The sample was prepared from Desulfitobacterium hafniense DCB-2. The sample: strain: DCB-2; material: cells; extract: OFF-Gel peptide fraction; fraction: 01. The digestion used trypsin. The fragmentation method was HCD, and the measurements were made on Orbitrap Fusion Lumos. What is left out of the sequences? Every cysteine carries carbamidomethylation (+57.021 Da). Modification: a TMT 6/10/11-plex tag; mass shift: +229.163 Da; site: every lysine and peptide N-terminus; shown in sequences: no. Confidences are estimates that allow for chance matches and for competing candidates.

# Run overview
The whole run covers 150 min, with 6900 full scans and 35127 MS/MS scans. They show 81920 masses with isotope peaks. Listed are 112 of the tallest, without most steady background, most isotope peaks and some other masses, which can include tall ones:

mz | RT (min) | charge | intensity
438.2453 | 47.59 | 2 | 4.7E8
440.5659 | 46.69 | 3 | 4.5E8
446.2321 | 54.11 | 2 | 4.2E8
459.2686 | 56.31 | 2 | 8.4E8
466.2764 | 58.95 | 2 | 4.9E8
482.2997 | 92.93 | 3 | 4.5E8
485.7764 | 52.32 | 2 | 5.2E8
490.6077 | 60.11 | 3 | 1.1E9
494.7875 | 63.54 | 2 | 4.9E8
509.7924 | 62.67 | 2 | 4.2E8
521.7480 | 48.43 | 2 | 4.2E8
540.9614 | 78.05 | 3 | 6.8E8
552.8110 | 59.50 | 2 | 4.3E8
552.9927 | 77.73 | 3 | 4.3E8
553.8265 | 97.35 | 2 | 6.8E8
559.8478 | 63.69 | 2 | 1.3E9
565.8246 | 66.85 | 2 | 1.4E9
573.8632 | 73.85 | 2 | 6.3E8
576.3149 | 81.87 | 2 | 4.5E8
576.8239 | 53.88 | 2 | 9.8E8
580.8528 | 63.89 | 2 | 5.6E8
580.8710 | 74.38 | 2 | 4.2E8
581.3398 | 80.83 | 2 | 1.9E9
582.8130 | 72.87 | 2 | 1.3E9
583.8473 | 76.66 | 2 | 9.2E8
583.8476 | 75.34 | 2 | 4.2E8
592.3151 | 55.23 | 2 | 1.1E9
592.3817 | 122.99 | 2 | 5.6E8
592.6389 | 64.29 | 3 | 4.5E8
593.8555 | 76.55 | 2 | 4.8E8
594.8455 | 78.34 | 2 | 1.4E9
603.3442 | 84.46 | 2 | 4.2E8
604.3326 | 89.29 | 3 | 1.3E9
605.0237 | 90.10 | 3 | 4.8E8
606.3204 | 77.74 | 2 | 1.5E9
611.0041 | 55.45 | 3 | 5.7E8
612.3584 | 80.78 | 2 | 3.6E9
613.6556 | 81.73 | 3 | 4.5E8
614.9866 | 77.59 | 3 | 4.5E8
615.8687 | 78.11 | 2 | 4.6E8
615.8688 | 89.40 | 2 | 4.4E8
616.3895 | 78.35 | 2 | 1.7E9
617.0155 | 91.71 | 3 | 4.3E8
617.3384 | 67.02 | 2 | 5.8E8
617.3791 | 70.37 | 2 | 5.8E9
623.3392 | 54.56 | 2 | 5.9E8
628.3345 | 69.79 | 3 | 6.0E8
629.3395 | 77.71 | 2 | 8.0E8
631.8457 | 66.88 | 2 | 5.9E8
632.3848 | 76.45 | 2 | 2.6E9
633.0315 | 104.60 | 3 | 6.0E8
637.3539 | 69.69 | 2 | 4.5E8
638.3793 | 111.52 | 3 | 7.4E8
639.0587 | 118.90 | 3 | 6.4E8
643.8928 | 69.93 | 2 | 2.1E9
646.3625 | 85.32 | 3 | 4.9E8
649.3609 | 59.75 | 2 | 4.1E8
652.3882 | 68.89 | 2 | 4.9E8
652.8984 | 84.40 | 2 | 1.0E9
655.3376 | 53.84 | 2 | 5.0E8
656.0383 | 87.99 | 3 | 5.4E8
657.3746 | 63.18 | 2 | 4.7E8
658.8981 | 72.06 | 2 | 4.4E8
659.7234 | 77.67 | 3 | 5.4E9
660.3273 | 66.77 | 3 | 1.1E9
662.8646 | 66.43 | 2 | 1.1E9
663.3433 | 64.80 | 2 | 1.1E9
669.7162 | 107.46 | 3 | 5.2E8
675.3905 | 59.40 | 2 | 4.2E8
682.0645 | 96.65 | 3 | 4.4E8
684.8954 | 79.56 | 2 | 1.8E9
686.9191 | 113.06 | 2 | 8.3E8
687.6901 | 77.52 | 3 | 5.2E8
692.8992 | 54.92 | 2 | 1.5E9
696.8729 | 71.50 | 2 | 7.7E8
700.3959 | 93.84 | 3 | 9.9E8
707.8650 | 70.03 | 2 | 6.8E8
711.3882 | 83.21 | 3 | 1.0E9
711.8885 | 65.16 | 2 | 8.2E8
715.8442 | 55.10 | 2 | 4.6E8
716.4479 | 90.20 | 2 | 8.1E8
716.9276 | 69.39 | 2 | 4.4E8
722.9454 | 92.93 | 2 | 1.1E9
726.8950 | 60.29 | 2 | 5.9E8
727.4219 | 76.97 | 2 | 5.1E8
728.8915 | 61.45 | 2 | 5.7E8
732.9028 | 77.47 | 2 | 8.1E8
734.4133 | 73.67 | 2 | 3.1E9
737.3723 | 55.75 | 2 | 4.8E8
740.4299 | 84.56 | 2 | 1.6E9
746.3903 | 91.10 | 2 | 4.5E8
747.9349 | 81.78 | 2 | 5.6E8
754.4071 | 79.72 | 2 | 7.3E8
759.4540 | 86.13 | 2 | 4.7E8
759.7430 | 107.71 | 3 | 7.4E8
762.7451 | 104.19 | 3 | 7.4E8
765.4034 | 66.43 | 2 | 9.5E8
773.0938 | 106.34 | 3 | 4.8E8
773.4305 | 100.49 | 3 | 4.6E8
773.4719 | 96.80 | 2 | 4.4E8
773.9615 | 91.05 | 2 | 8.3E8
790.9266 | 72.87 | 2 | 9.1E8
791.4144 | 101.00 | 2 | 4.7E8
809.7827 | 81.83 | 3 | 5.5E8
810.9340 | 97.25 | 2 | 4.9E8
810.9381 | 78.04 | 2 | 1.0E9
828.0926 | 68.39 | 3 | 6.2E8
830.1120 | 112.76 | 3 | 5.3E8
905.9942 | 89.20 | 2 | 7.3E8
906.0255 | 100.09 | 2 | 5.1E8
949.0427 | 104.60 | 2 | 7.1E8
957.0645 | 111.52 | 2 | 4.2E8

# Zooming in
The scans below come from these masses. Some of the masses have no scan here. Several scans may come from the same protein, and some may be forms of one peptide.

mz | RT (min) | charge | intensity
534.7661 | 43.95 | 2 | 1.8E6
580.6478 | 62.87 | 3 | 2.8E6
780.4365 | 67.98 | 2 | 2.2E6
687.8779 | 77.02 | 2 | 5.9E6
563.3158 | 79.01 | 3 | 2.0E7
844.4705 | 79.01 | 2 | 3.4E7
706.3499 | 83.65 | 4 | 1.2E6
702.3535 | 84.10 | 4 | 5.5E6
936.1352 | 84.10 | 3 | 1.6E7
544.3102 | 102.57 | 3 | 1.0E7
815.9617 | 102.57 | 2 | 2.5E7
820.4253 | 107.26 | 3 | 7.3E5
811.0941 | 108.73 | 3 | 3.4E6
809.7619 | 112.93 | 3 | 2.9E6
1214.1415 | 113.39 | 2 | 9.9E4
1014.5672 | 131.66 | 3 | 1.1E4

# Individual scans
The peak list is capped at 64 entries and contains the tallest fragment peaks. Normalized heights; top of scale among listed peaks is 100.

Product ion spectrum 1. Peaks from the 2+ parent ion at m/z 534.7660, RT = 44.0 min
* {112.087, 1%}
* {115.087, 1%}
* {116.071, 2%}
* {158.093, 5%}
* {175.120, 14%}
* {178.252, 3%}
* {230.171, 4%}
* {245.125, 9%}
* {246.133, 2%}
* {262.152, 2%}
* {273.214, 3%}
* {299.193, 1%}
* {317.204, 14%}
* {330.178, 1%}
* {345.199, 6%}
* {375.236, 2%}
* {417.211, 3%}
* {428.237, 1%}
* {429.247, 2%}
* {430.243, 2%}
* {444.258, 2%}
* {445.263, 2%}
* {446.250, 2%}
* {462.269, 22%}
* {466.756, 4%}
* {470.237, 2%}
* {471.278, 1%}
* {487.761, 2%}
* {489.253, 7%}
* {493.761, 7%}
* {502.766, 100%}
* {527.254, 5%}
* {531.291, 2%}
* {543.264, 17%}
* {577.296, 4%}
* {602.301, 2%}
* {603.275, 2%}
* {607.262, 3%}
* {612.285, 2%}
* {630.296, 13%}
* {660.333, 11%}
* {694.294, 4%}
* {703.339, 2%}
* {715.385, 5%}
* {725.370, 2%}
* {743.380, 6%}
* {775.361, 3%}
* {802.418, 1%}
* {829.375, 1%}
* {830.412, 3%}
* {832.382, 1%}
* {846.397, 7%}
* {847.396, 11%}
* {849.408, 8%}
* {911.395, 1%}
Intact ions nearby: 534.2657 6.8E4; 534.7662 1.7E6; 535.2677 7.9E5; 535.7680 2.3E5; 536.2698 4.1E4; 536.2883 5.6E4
Likeliest peptide: DM(ox)DSISR
Confidence: firm
Protein: Citryl-CoA lyase (Dhaf_4207, B8FTX2)
Fragment matches: 112.087: immonium R-NH3, 158.093: y1-NH3, 175.120: y1, 230.171: intact tag, 245.125: y2-NH3, 262.152: y2, 317.204: a1, 345.199: b1, 375.236: y3, 428.237: b2-CH4SO, 444.258: y4-H2O, 462.269: y4, 502.766: precursor-CH4SO^2, 543.264: b3-CH4SO, 577.296: y5, 607.262: b3, 630.296: b4-CH4SO, 660.333: y6-CH4SO, 694.294: b4, 743.380: b5-CH4SO, 830.412: b6-CH4SO

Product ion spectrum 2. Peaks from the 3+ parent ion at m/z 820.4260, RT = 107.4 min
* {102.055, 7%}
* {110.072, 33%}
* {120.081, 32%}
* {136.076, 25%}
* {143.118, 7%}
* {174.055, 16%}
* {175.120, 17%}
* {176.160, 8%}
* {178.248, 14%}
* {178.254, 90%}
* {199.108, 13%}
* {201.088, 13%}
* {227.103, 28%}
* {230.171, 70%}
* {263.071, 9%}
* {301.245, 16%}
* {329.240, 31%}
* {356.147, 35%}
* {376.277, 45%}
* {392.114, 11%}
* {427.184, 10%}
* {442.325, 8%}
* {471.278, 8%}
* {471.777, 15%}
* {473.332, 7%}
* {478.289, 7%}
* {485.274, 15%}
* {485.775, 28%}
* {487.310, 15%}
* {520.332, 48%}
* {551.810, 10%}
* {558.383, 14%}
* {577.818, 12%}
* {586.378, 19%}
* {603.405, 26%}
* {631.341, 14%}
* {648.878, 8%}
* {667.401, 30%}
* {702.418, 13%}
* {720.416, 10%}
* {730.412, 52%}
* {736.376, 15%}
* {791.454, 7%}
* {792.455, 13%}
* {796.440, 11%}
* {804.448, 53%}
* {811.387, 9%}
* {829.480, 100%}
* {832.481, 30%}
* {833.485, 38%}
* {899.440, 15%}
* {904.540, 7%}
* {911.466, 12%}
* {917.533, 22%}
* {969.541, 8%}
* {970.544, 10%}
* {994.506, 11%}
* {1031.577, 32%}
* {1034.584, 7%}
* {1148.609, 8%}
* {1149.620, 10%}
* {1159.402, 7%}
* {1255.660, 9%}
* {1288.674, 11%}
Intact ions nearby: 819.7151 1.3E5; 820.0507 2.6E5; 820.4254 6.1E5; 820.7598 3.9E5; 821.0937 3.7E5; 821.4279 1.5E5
Likeliest peptide: VTGVW(diox)LNAEGLM(ox)DEFGSK
Confidence: good
Protein: Citryl-CoA lyase (Dhaf_4207, B8FTX2)
Fragment matches: 102.055: immonium E, 120.081: immonium F, 230.171: intact tag, 301.245: a1, 329.240: b1, 376.277: y1, 392.114: int. M(ox)DE, 487.310: b3, 520.332: y3, 558.383: a4, 586.378: b4, 667.401: y4, 796.440: y5, 804.448: b5, 911.466: y6, 917.533: b6, 994.506: y7-CH4SO, 1031.577: b7, 1288.674: b10

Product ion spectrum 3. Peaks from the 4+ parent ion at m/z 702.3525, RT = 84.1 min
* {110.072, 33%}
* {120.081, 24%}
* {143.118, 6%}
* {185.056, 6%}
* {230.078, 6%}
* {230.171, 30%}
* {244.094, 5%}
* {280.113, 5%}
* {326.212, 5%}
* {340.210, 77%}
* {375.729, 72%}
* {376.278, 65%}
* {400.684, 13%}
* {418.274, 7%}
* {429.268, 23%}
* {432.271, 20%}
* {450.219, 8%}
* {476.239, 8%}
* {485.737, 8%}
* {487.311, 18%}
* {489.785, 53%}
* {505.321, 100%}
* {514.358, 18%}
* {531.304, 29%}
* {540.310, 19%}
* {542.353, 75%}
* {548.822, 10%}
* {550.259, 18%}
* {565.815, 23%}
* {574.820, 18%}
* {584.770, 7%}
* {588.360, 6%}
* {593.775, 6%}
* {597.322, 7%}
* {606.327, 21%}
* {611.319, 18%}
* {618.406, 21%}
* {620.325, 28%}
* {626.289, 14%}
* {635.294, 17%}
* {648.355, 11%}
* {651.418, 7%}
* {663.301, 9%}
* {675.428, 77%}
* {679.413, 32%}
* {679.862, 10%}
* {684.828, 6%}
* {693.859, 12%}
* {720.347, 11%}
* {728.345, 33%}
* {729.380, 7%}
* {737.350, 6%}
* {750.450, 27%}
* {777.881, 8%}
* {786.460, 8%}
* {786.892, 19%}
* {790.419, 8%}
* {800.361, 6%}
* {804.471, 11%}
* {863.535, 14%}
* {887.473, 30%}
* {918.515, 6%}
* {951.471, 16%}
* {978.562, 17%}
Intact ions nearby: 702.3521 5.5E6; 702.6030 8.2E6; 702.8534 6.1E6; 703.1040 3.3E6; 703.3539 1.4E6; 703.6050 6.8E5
Likeliest peptide: AAGIHAIDTCFADSNDNEGLEK
Confidence: firm
Protein: Citryl-CoA lyase (Dhaf_4207, B8FTX2)
Fragment matches: 110.072: immonium H, 120.081: immonium F, 230.078: int. ND, 230.171: intact tag, 244.094: int. NE, 340.210: b5^2, 375.729: b6^2, 376.278: y1, 429.268: b3, 432.271: b7^2, 487.311: y2-H2O, 489.785: b8^2, 505.321: y2, 514.358: a4, 531.304: b9-H2O^2, 540.310: b9^2, 542.353: b4, 611.319: b10-H2O^2, 618.406: y3, 620.325: b10^2, 651.418: a5, 675.428: y4, 679.413: b5, 693.859: b11^2, 729.380: b12^2, 750.450: b6, 777.881: b13-H2O^2, 786.460: y5-H2O, 786.892: b13^2, 804.471: y5, 863.535: b7, 918.515: y6, 978.562: b8

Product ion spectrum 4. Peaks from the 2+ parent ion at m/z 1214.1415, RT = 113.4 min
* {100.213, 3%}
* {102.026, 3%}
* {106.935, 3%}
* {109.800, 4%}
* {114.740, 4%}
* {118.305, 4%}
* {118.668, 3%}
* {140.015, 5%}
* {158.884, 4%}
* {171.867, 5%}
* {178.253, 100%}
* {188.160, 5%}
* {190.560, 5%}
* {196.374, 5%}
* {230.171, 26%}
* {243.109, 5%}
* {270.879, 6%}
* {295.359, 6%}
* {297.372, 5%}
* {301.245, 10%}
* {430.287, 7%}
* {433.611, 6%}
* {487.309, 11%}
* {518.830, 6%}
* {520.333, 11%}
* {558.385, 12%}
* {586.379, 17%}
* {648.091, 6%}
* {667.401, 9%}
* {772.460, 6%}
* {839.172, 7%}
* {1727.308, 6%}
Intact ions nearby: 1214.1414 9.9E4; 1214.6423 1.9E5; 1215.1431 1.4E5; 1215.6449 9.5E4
Compared with scan 2, the neutral mass is about 31.99 Da lighter. Shared peaks include that scan's b3, b4, y3 and y4. Shifted by that mass: scan 2's b5 to 772.460.
Likeliest peptide: VTGVWLNAEGLM(ox)DEFGSK
Confidence: good
Protein: Citryl-CoA lyase (Dhaf_4207, B8FTX2)
Fragment matches: 230.171: intact tag, 301.245: a1, 430.287: b2, 487.309: b3, 520.333: y3, 558.385: a4, 586.379: b4, 667.401: y4, 772.460: b5

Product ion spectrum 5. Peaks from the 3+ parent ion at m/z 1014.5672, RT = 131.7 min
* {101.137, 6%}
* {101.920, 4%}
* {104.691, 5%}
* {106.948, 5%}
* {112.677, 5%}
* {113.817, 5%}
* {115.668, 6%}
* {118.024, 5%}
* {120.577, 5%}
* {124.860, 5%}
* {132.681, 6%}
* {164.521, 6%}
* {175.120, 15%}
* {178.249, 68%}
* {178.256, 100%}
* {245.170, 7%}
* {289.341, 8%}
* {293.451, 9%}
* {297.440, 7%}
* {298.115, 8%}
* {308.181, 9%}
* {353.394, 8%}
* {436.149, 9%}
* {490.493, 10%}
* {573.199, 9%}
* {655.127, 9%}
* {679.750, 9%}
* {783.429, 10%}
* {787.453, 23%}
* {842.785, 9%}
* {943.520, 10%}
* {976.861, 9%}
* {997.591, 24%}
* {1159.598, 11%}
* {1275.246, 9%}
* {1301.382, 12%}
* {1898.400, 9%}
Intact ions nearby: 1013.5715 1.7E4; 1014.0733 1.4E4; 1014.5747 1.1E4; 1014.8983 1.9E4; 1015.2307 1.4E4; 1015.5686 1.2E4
Likeliest peptide: none found

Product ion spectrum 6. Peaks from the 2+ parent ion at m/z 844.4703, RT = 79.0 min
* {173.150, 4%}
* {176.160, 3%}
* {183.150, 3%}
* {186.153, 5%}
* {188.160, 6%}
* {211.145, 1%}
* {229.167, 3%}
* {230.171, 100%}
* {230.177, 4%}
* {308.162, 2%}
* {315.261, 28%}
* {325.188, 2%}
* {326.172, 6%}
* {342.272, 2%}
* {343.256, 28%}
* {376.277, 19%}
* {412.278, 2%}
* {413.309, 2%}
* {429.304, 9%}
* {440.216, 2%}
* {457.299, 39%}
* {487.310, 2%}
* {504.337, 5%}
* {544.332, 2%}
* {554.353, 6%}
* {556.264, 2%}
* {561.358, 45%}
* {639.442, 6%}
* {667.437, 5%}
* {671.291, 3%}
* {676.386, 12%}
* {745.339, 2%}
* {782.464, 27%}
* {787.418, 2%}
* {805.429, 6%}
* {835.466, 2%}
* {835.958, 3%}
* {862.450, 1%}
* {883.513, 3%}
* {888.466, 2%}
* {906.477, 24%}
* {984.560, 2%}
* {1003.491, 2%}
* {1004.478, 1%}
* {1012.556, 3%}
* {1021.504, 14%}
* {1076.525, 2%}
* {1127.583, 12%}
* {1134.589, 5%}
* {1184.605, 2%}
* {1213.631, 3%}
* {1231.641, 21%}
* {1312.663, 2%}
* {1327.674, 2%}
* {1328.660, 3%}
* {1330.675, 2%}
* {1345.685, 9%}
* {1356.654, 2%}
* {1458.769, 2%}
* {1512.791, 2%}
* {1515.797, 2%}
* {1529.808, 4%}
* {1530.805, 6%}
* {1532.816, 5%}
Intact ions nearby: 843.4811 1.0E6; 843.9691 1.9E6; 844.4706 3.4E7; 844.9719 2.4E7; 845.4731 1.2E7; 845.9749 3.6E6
Likeliest peptide: INPLDTEDGQK
Confidence: firm
Protein: Citryl-CoA lyase (Dhaf_4207, B8FTX2)
Fragment matches: 183.150: int. PL-CO, 211.145: int. PL, 230.171: intact tag, 315.261: a1, 325.188: int. NPL, 326.172: int. PLD, 343.256: b1, 376.277: y1, 429.304: a2, 440.216: int. NPLD, 457.299: b2, 487.310: y2-NH3, 504.337: y2, 544.332: y3-NH3, 554.353: b3, 556.264: int. PLDTE, 561.358: y3, 639.442: a4, 667.437: b4, 671.291: int. PLDTED, 676.386: y4, 782.464: b5, 787.418: y5-H2O, 805.429: y5, 835.466: precursor-H2O^2, 835.958: precursor-NH3^2, 883.513: b6, 888.466: y6-H2O, 906.477: y6, 984.560: a7, 1003.491: y7-H2O, 1004.478: y7-NH3, 1012.556: b7, 1021.504: y7, 1127.583: b8, 1134.589: y8, 1184.605: b9, 1213.631: y9-H2O, 1231.641: y9, 1312.663: b10, 1327.674: y10-H2O, 1328.660: y10-NH3, 1345.685: y10

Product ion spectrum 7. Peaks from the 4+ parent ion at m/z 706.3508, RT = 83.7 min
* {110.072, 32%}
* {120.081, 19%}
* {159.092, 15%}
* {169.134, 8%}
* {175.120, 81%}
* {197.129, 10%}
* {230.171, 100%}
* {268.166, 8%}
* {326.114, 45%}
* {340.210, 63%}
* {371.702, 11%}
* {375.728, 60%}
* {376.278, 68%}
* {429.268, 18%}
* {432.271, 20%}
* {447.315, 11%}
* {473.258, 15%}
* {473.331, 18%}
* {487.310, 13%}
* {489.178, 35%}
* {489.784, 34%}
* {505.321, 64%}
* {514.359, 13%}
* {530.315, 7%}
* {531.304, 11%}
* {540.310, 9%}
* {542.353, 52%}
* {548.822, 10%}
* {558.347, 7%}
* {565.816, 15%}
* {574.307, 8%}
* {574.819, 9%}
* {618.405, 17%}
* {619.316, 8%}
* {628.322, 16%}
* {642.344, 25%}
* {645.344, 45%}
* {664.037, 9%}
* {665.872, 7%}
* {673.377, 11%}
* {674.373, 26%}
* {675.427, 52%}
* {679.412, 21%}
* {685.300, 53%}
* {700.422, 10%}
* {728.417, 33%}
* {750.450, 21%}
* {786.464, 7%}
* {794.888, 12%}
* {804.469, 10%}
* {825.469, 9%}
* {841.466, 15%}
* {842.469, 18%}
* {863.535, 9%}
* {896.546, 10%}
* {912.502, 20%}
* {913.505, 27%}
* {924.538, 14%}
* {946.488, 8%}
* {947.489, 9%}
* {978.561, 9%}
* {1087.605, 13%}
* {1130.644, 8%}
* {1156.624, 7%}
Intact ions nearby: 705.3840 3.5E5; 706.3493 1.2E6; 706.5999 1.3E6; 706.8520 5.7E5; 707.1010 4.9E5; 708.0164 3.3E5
Likeliest peptide: no confident match

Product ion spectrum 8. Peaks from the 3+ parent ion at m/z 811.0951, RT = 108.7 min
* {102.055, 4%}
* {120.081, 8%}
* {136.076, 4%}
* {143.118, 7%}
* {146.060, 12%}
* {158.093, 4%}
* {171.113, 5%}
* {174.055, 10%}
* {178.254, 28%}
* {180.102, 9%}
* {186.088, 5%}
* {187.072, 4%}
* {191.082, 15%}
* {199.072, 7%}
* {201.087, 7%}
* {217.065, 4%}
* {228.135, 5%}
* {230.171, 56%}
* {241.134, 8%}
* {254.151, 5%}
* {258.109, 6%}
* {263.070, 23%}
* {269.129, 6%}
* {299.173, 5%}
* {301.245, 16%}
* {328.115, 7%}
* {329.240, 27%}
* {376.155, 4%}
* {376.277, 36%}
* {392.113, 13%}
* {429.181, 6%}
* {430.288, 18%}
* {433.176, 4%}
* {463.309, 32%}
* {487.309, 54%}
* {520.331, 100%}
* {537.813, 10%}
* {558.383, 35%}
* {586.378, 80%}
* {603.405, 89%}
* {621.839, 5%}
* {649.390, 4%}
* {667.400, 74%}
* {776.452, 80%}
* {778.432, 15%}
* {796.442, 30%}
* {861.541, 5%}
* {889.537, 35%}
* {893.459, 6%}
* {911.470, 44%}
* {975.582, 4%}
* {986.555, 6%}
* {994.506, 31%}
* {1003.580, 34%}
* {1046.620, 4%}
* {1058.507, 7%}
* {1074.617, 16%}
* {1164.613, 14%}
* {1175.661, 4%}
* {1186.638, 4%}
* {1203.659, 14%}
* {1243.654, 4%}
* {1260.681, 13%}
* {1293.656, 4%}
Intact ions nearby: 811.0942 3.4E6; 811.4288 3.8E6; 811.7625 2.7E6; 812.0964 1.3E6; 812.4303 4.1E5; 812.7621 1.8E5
Against scan 4, this peptide measures about 4.00 Da heavier. Recurring here: scan 4's b2, b3, b4, y3 and y4. Shifted by that mass: scan 4's b5 to 776.452.
Likeliest peptide: VTGVW(kyn)LNAEGLM(ox)DEFGSK
Confidence: good
Protein: Citryl-CoA lyase (Dhaf_4207, B8FTX2)
Fragment matches: 102.055: immonium E, 120.081: immonium F, 143.118: int. GL-CO, 158.093: int. NA-CO, 171.113: int. GL, 186.088: int. NA, 187.072: int. EG, 201.087: int. AE, 228.135: int. LN, 230.171: intact tag, 258.109: int. AEG, 263.070: int. M(ox)D, 299.173: int. LNA, 301.245: a1, 329.240: b1, 376.155: int. LM(ox)D, 376.277: y1, 392.113: int. M(ox)DE, 430.288: b2, 433.176: int. GLM(ox)D, 463.309: y2, 487.309: b3, 520.331: y3, 558.383: a4, 586.378: b4, 649.390: y4-H2O, 667.400: y4, 776.452: b5, 778.432: y5-H2O, 796.442: y5, 861.541: a6, 889.537: b6, 893.459: y6-H2O, 911.470: y6, 975.582: a7, 986.555: b7-NH3, 994.506: y7-CH4SO, 1003.580: b7, 1046.620: a8, 1058.507: y7, 1074.617: b8, 1164.613: y9-CH4SO, 1175.661: a9, 1186.638: b9-NH3, 1203.659: b9, 1243.654: b10-NH3, 1260.681: b10, 1293.656: y10-CH4SO

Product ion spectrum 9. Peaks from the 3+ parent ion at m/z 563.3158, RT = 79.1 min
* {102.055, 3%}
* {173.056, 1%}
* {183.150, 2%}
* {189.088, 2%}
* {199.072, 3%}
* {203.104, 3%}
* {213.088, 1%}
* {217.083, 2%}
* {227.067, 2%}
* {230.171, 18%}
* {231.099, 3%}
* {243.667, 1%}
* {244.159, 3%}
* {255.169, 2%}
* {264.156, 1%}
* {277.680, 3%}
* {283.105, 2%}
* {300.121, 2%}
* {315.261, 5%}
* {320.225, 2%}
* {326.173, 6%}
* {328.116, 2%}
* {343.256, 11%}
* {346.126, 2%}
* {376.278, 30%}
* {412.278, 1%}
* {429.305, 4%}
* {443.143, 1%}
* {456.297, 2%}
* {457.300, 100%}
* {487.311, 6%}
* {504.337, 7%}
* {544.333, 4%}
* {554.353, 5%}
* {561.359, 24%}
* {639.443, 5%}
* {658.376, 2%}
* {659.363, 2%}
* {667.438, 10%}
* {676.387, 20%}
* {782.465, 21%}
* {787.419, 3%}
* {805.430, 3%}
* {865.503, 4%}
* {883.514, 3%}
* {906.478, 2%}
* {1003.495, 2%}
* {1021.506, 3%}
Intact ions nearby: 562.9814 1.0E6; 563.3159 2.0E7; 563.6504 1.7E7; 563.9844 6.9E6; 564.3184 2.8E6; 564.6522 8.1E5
The same neutral mass as scan 6, in a different charge state and at about the same time. Recurring here: scan 6's b6, y1, y2, y3, y4, y5, y6 and y7.
Likeliest peptide: INPLDTEDGQK
Confidence: firm
Protein: Citryl-CoA lyase (Dhaf_4207, B8FTX2)
Fragment matches: 102.055: immonium E, 173.056: int. DG, 189.088: int. DT-CO, 199.072: int. DT-H2O, 203.104: int. TE-CO, 213.088: int. TE-H2O, 217.083: int. DT, 230.171: intact tag, 231.099: int. TE, 244.159: y2-NH3^2, 315.261: a1, 326.173: int. PLD, 328.116: int. DTE-H2O, 343.256: b1, 346.126: int. DTE, 376.278: y1, 429.305: a2, 457.300: b2, 487.311: y2-NH3, 504.337: y2, 544.333: y3-NH3, 554.353: b3, 561.359: y3, 639.443: a4, 658.376: y4-H2O, 659.363: y4-NH3, 667.438: b4, 676.387: y4, 782.465: b5, 787.419: y5-H2O, 805.430: y5, 865.503: b6-H2O, 883.514: b6, 906.478: y6, 1003.495: y7-H2O, 1021.506: y7

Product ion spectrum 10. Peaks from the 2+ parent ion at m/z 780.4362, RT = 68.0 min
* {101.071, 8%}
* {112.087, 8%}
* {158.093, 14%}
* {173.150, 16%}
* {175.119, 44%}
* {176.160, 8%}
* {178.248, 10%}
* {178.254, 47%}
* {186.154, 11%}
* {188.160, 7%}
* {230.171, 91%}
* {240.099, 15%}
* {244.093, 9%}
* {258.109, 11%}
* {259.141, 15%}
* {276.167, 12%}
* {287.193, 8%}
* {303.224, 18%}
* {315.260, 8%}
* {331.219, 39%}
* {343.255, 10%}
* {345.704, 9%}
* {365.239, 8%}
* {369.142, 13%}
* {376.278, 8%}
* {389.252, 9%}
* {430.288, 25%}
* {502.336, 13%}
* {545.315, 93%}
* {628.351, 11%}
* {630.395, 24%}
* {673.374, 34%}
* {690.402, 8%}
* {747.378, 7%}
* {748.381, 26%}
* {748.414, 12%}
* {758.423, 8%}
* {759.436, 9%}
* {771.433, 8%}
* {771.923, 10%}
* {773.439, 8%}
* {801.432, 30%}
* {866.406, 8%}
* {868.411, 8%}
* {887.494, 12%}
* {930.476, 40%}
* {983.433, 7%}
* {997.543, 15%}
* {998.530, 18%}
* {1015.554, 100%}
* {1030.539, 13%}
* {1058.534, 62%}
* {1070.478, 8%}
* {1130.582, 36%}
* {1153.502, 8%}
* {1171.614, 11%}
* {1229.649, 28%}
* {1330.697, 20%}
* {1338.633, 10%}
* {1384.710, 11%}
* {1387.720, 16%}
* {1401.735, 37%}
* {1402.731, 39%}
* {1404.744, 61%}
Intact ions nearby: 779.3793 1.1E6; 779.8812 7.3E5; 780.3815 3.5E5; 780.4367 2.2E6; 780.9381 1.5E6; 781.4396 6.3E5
Likeliest peptide: TVDQQEQILTR
Confidence: firm
Protein: Probable glycine dehydrogenase (decarboxylating) subunit 1 (gcvPA, B8FT31)
Fragment matches: 101.071: immonium Q, 112.087: immonium R-NH3, 158.093: y1-NH3, 175.119: y1, 230.171: intact tag, 240.099: int. QE-H2O, 244.093: int. DQ, 258.109: int. QE, 259.141: y2-NH3, 276.167: y2, 303.224: a1, 331.219: b1, 389.252: y3, 430.288: b2, 502.336: y4, 545.315: b3, 630.395: y5, 673.374: b4, 759.436: y6, 771.433: precursor-H2O^2, 771.923: precursor-NH3^2, 773.439: a5, 801.432: b5, 887.494: y7, 930.476: b6, 997.543: y8-H2O, 998.530: y8-NH3, 1015.554: y8, 1030.539: a7, 1058.534: b7, 1130.582: y9, 1171.614: b8, 1229.649: y10

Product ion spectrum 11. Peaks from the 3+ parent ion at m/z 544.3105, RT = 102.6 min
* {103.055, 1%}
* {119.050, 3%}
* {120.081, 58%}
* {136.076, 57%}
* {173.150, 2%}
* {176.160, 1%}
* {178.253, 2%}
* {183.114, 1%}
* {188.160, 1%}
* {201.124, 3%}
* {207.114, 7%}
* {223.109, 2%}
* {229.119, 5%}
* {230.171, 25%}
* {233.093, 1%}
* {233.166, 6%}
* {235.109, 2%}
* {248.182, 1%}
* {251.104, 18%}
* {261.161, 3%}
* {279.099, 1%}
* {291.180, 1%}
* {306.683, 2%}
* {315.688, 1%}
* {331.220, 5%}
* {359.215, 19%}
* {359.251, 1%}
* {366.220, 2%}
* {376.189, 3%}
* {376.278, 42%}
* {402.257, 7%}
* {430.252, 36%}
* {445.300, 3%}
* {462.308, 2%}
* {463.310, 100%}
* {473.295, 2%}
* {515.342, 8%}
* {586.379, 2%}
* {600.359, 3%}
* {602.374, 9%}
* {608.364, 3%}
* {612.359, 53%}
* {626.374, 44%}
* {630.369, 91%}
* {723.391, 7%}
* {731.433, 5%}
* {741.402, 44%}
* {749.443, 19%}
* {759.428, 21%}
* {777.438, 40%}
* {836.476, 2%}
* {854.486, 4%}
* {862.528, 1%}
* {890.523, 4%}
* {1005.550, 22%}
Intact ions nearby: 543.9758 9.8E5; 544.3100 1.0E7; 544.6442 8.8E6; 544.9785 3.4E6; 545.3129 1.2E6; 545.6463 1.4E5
Likeliest peptide: EALSFLDYSK
Confidence: firm
Protein: Citryl-CoA lyase (Dhaf_4207, B8FTX2)
Fragment matches: 120.081: immonium F, 136.076: immonium Y, 183.114: int. LS-H2O, 201.124: int. LS, 207.114: int. SF-CO, 223.109: int. YS-CO, 229.119: int. LD, 230.171: intact tag, 233.093: int. YS-H2O, 233.166: int. FL-CO, 235.109: int. SF, 251.104: int. YS, 261.161: int. FL, 279.099: int. DY, 331.220: a1, 359.215: b1, 359.251: y1-NH3, 376.189: int. FLD, 376.278: y1, 402.257: a2, 430.252: b2, 445.300: y2-H2O, 463.310: y2, 515.342: a3, 602.374: a4, 608.364: y3-H2O, 612.359: b4-H2O, 626.374: y3, 630.369: b4, 723.391: y4-H2O, 741.402: y4, 749.443: a5, 759.428: b5-H2O, 777.438: b5, 836.476: y5-H2O, 854.486: y5, 862.528: a6, 890.523: b6, 1005.550: b7

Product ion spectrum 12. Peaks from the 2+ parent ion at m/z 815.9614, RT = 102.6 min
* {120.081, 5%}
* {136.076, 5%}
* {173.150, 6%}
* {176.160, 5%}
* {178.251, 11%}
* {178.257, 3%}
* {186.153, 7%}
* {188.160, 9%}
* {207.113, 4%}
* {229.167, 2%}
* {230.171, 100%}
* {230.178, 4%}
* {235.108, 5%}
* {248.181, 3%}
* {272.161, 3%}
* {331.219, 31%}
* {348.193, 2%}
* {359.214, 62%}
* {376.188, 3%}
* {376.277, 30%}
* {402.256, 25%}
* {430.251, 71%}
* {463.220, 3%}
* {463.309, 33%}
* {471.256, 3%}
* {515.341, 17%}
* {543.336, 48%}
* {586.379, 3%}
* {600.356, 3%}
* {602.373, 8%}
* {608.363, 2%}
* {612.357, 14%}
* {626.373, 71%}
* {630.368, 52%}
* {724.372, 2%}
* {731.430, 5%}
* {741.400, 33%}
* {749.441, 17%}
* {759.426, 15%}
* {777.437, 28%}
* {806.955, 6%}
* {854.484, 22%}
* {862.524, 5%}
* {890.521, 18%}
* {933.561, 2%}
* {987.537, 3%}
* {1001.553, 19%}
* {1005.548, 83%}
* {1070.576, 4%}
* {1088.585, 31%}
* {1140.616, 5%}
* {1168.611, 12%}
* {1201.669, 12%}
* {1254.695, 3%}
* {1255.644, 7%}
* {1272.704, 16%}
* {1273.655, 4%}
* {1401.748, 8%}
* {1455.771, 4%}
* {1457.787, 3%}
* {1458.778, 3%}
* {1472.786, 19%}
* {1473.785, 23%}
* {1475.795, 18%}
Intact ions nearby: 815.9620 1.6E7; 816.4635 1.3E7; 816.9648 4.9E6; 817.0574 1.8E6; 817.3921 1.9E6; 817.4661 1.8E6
The same neutral mass as scan 11, in a different charge state and at about the same time. Recurring here: scan 11's b5, b6, b7, y1, y2, y3, y4 and y5.
Likeliest peptide: EALSFLDYSK
Confidence: firm
Protein: Citryl-CoA lyase (Dhaf_4207, B8FTX2)
Fragment matches: 120.081: immonium F, 136.076: immonium Y, 207.113: int. SF-CO, 230.171: intact tag, 235.108: int. SF, 272.161: int. ALS, 331.219: a1, 348.193: int. LSF, 359.214: b1, 376.188: int. FLD, 376.277: y1, 402.256: a2, 430.251: b2, 463.220: int. SFLD, 463.309: y2, 515.341: a3, 543.336: b3, 602.373: a4, 608.363: y3-H2O, 612.357: b4-H2O, 626.373: y3, 630.368: b4, 724.372: y4-NH3, 741.400: y4, 749.441: a5, 759.426: b5-H2O, 777.437: b5, 806.955: precursor-H2O^2, 854.484: y5, 862.524: a6, 890.521: b6, 987.537: b7-H2O, 1001.553: y6, 1005.548: b7, 1070.576: y7-H2O, 1088.585: y7, 1140.616: a8, 1168.611: b8, 1201.669: y8, 1254.695: y9-H2O, 1255.644: b9, 1272.704: y9

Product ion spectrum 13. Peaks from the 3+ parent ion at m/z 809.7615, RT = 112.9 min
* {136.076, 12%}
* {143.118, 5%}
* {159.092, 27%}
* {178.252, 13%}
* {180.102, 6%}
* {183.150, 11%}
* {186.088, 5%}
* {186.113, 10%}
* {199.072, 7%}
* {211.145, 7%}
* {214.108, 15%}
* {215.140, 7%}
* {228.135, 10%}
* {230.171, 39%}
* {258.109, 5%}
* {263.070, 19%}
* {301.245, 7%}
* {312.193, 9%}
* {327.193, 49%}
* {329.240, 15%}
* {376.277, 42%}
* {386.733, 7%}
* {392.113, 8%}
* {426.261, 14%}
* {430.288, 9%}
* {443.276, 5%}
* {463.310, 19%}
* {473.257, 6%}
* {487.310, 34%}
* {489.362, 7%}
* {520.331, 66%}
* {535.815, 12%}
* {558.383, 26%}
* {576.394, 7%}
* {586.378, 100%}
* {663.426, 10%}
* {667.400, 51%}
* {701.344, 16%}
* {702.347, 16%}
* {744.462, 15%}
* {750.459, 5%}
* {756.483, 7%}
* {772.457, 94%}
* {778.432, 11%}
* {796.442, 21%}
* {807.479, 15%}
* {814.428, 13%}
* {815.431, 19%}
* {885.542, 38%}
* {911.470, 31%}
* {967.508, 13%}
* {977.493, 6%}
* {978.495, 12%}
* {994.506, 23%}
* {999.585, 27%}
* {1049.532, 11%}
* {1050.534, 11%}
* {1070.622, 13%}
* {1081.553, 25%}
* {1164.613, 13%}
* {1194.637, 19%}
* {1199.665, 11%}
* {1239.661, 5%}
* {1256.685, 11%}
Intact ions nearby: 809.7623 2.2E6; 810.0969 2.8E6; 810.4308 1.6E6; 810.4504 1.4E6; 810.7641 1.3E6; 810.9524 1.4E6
The same neutral mass as scan 4, at another charge and at about the same time. Shared peaks include that scan's b2, b3, b4, b5, y3 and y4.
Likeliest peptide: VTGVWLNAEGLM(ox)DEFGSK
Confidence: firm
Protein: Citryl-CoA lyase (Dhaf_4207, B8FTX2)
Fragment matches: 159.092: immonium W, 186.088: int. NA, 228.135: int. LN, 230.171: intact tag, 258.109: int. AEG, 263.070: int. M(ox)D, 301.245: a1, 329.240: b1, 376.277: y1, 392.113: int. M(ox)DE, 430.288: b2, 463.310: y2, 487.310: b3, 520.331: y3, 558.383: a4, 586.378: b4, 667.400: y4, 744.462: a5, 772.457: b5, 778.432: y5-H2O, 796.442: y5, 885.542: b6, 911.470: y6, 994.506: y7-CH4SO, 999.585: b7, 1070.622: b8, 1164.613: y9-CH4SO, 1199.665: b9, 1239.661: b10-NH3, 1256.685: b10

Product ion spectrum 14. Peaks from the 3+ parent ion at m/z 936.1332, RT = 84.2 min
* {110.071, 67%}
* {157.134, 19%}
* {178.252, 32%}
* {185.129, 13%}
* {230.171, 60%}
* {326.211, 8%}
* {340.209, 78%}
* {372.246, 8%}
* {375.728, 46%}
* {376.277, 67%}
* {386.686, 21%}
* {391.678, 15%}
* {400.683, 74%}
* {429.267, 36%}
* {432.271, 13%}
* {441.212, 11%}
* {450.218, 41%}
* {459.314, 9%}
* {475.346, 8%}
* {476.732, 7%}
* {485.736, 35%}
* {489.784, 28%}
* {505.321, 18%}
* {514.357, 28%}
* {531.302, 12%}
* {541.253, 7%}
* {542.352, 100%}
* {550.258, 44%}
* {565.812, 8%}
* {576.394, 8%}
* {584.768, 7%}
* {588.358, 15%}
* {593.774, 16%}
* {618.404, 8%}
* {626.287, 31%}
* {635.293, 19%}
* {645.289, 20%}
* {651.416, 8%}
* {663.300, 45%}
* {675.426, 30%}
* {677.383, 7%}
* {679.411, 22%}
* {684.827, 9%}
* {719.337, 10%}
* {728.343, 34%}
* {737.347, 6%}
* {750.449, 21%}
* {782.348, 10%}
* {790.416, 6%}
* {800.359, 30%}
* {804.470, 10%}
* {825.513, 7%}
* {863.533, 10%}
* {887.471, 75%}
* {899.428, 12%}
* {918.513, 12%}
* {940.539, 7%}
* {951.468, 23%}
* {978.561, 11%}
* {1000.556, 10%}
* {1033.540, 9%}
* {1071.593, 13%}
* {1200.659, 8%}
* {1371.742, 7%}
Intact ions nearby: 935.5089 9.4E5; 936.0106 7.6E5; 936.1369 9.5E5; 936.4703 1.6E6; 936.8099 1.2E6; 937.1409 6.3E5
The same neutral mass as scan 3, in a different charge state and at about the same time. Recurring here: scan 3's b8, b8^2, y1, y2, y3, y4, y5 and y6.
Likeliest peptide: AAGIHAIDTCFADSNDNEGLEK
Confidence: firm
Protein: Citryl-CoA lyase (Dhaf_4207, B8FTX2)
Fragment matches: 110.071: immonium H, 157.134: int. AI-CO, 185.129: int. AI, 230.171: intact tag, 340.209: b5^2, 372.246: b2, 375.728: b6^2, 376.277: y1, 429.267: b3, 432.271: b7^2, 489.784: b8^2, 505.321: y2, 514.357: a4, 531.302: b9-H2O^2, 542.352: b4, 618.404: y3, 651.416: a5, 675.426: y4, 679.411: b5, 750.449: b6, 804.470: y5, 863.533: b7, 918.513: y6, 978.561: b8, 1033.540: y7

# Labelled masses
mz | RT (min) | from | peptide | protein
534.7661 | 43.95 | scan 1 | DM(ox)DSISR | Citryl-CoA lyase (B8FTX2)
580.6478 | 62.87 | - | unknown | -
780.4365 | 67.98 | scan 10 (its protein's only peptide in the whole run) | TVDQQEQILTR | gcvPA (rests on one peptide)
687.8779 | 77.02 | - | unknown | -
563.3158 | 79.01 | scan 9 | INPLDTEDGQK | Citryl-CoA lyase (B8FTX2)
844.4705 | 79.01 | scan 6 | INPLDTEDGQK | Citryl-CoA lyase (B8FTX2)
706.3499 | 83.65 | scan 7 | unknown | -
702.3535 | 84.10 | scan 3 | AAGIHAIDTCFADSNDNEGLEK | Citryl-CoA lyase (B8FTX2)
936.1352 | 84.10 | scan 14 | AAGIHAIDTCFADSNDNEGLEK | Citryl-CoA lyase (B8FTX2)
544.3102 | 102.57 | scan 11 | EALSFLDYSK | Citryl-CoA lyase (B8FTX2)
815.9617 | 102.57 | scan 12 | EALSFLDYSK | Citryl-CoA lyase (B8FTX2)
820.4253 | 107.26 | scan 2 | VTGVW(diox)LNAEGLM(ox)DEFGSK | Citryl-CoA lyase (B8FTX2)
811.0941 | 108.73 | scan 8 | VTGVW(kyn)LNAEGLM(ox)DEFGSK | Citryl-CoA lyase (B8FTX2)
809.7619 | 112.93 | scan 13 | VTGVWLNAEGLM(ox)DEFGSK | Citryl-CoA lyase (B8FTX2)
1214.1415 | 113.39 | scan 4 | VTGVWLNAEGLM(ox)DEFGSK | Citryl-CoA lyase (B8FTX2)
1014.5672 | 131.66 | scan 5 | unknown | -

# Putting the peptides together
- Scans 1, 2, 3, 4, 6, 8, 9, 11, 12, 13 and 14: 5 peptides of Citryl-CoA lyase (Dhaf_4207, B8FTX2). These scans cover residues 52-61, 68-85, 147-164 and 185-206 of its 234 residues.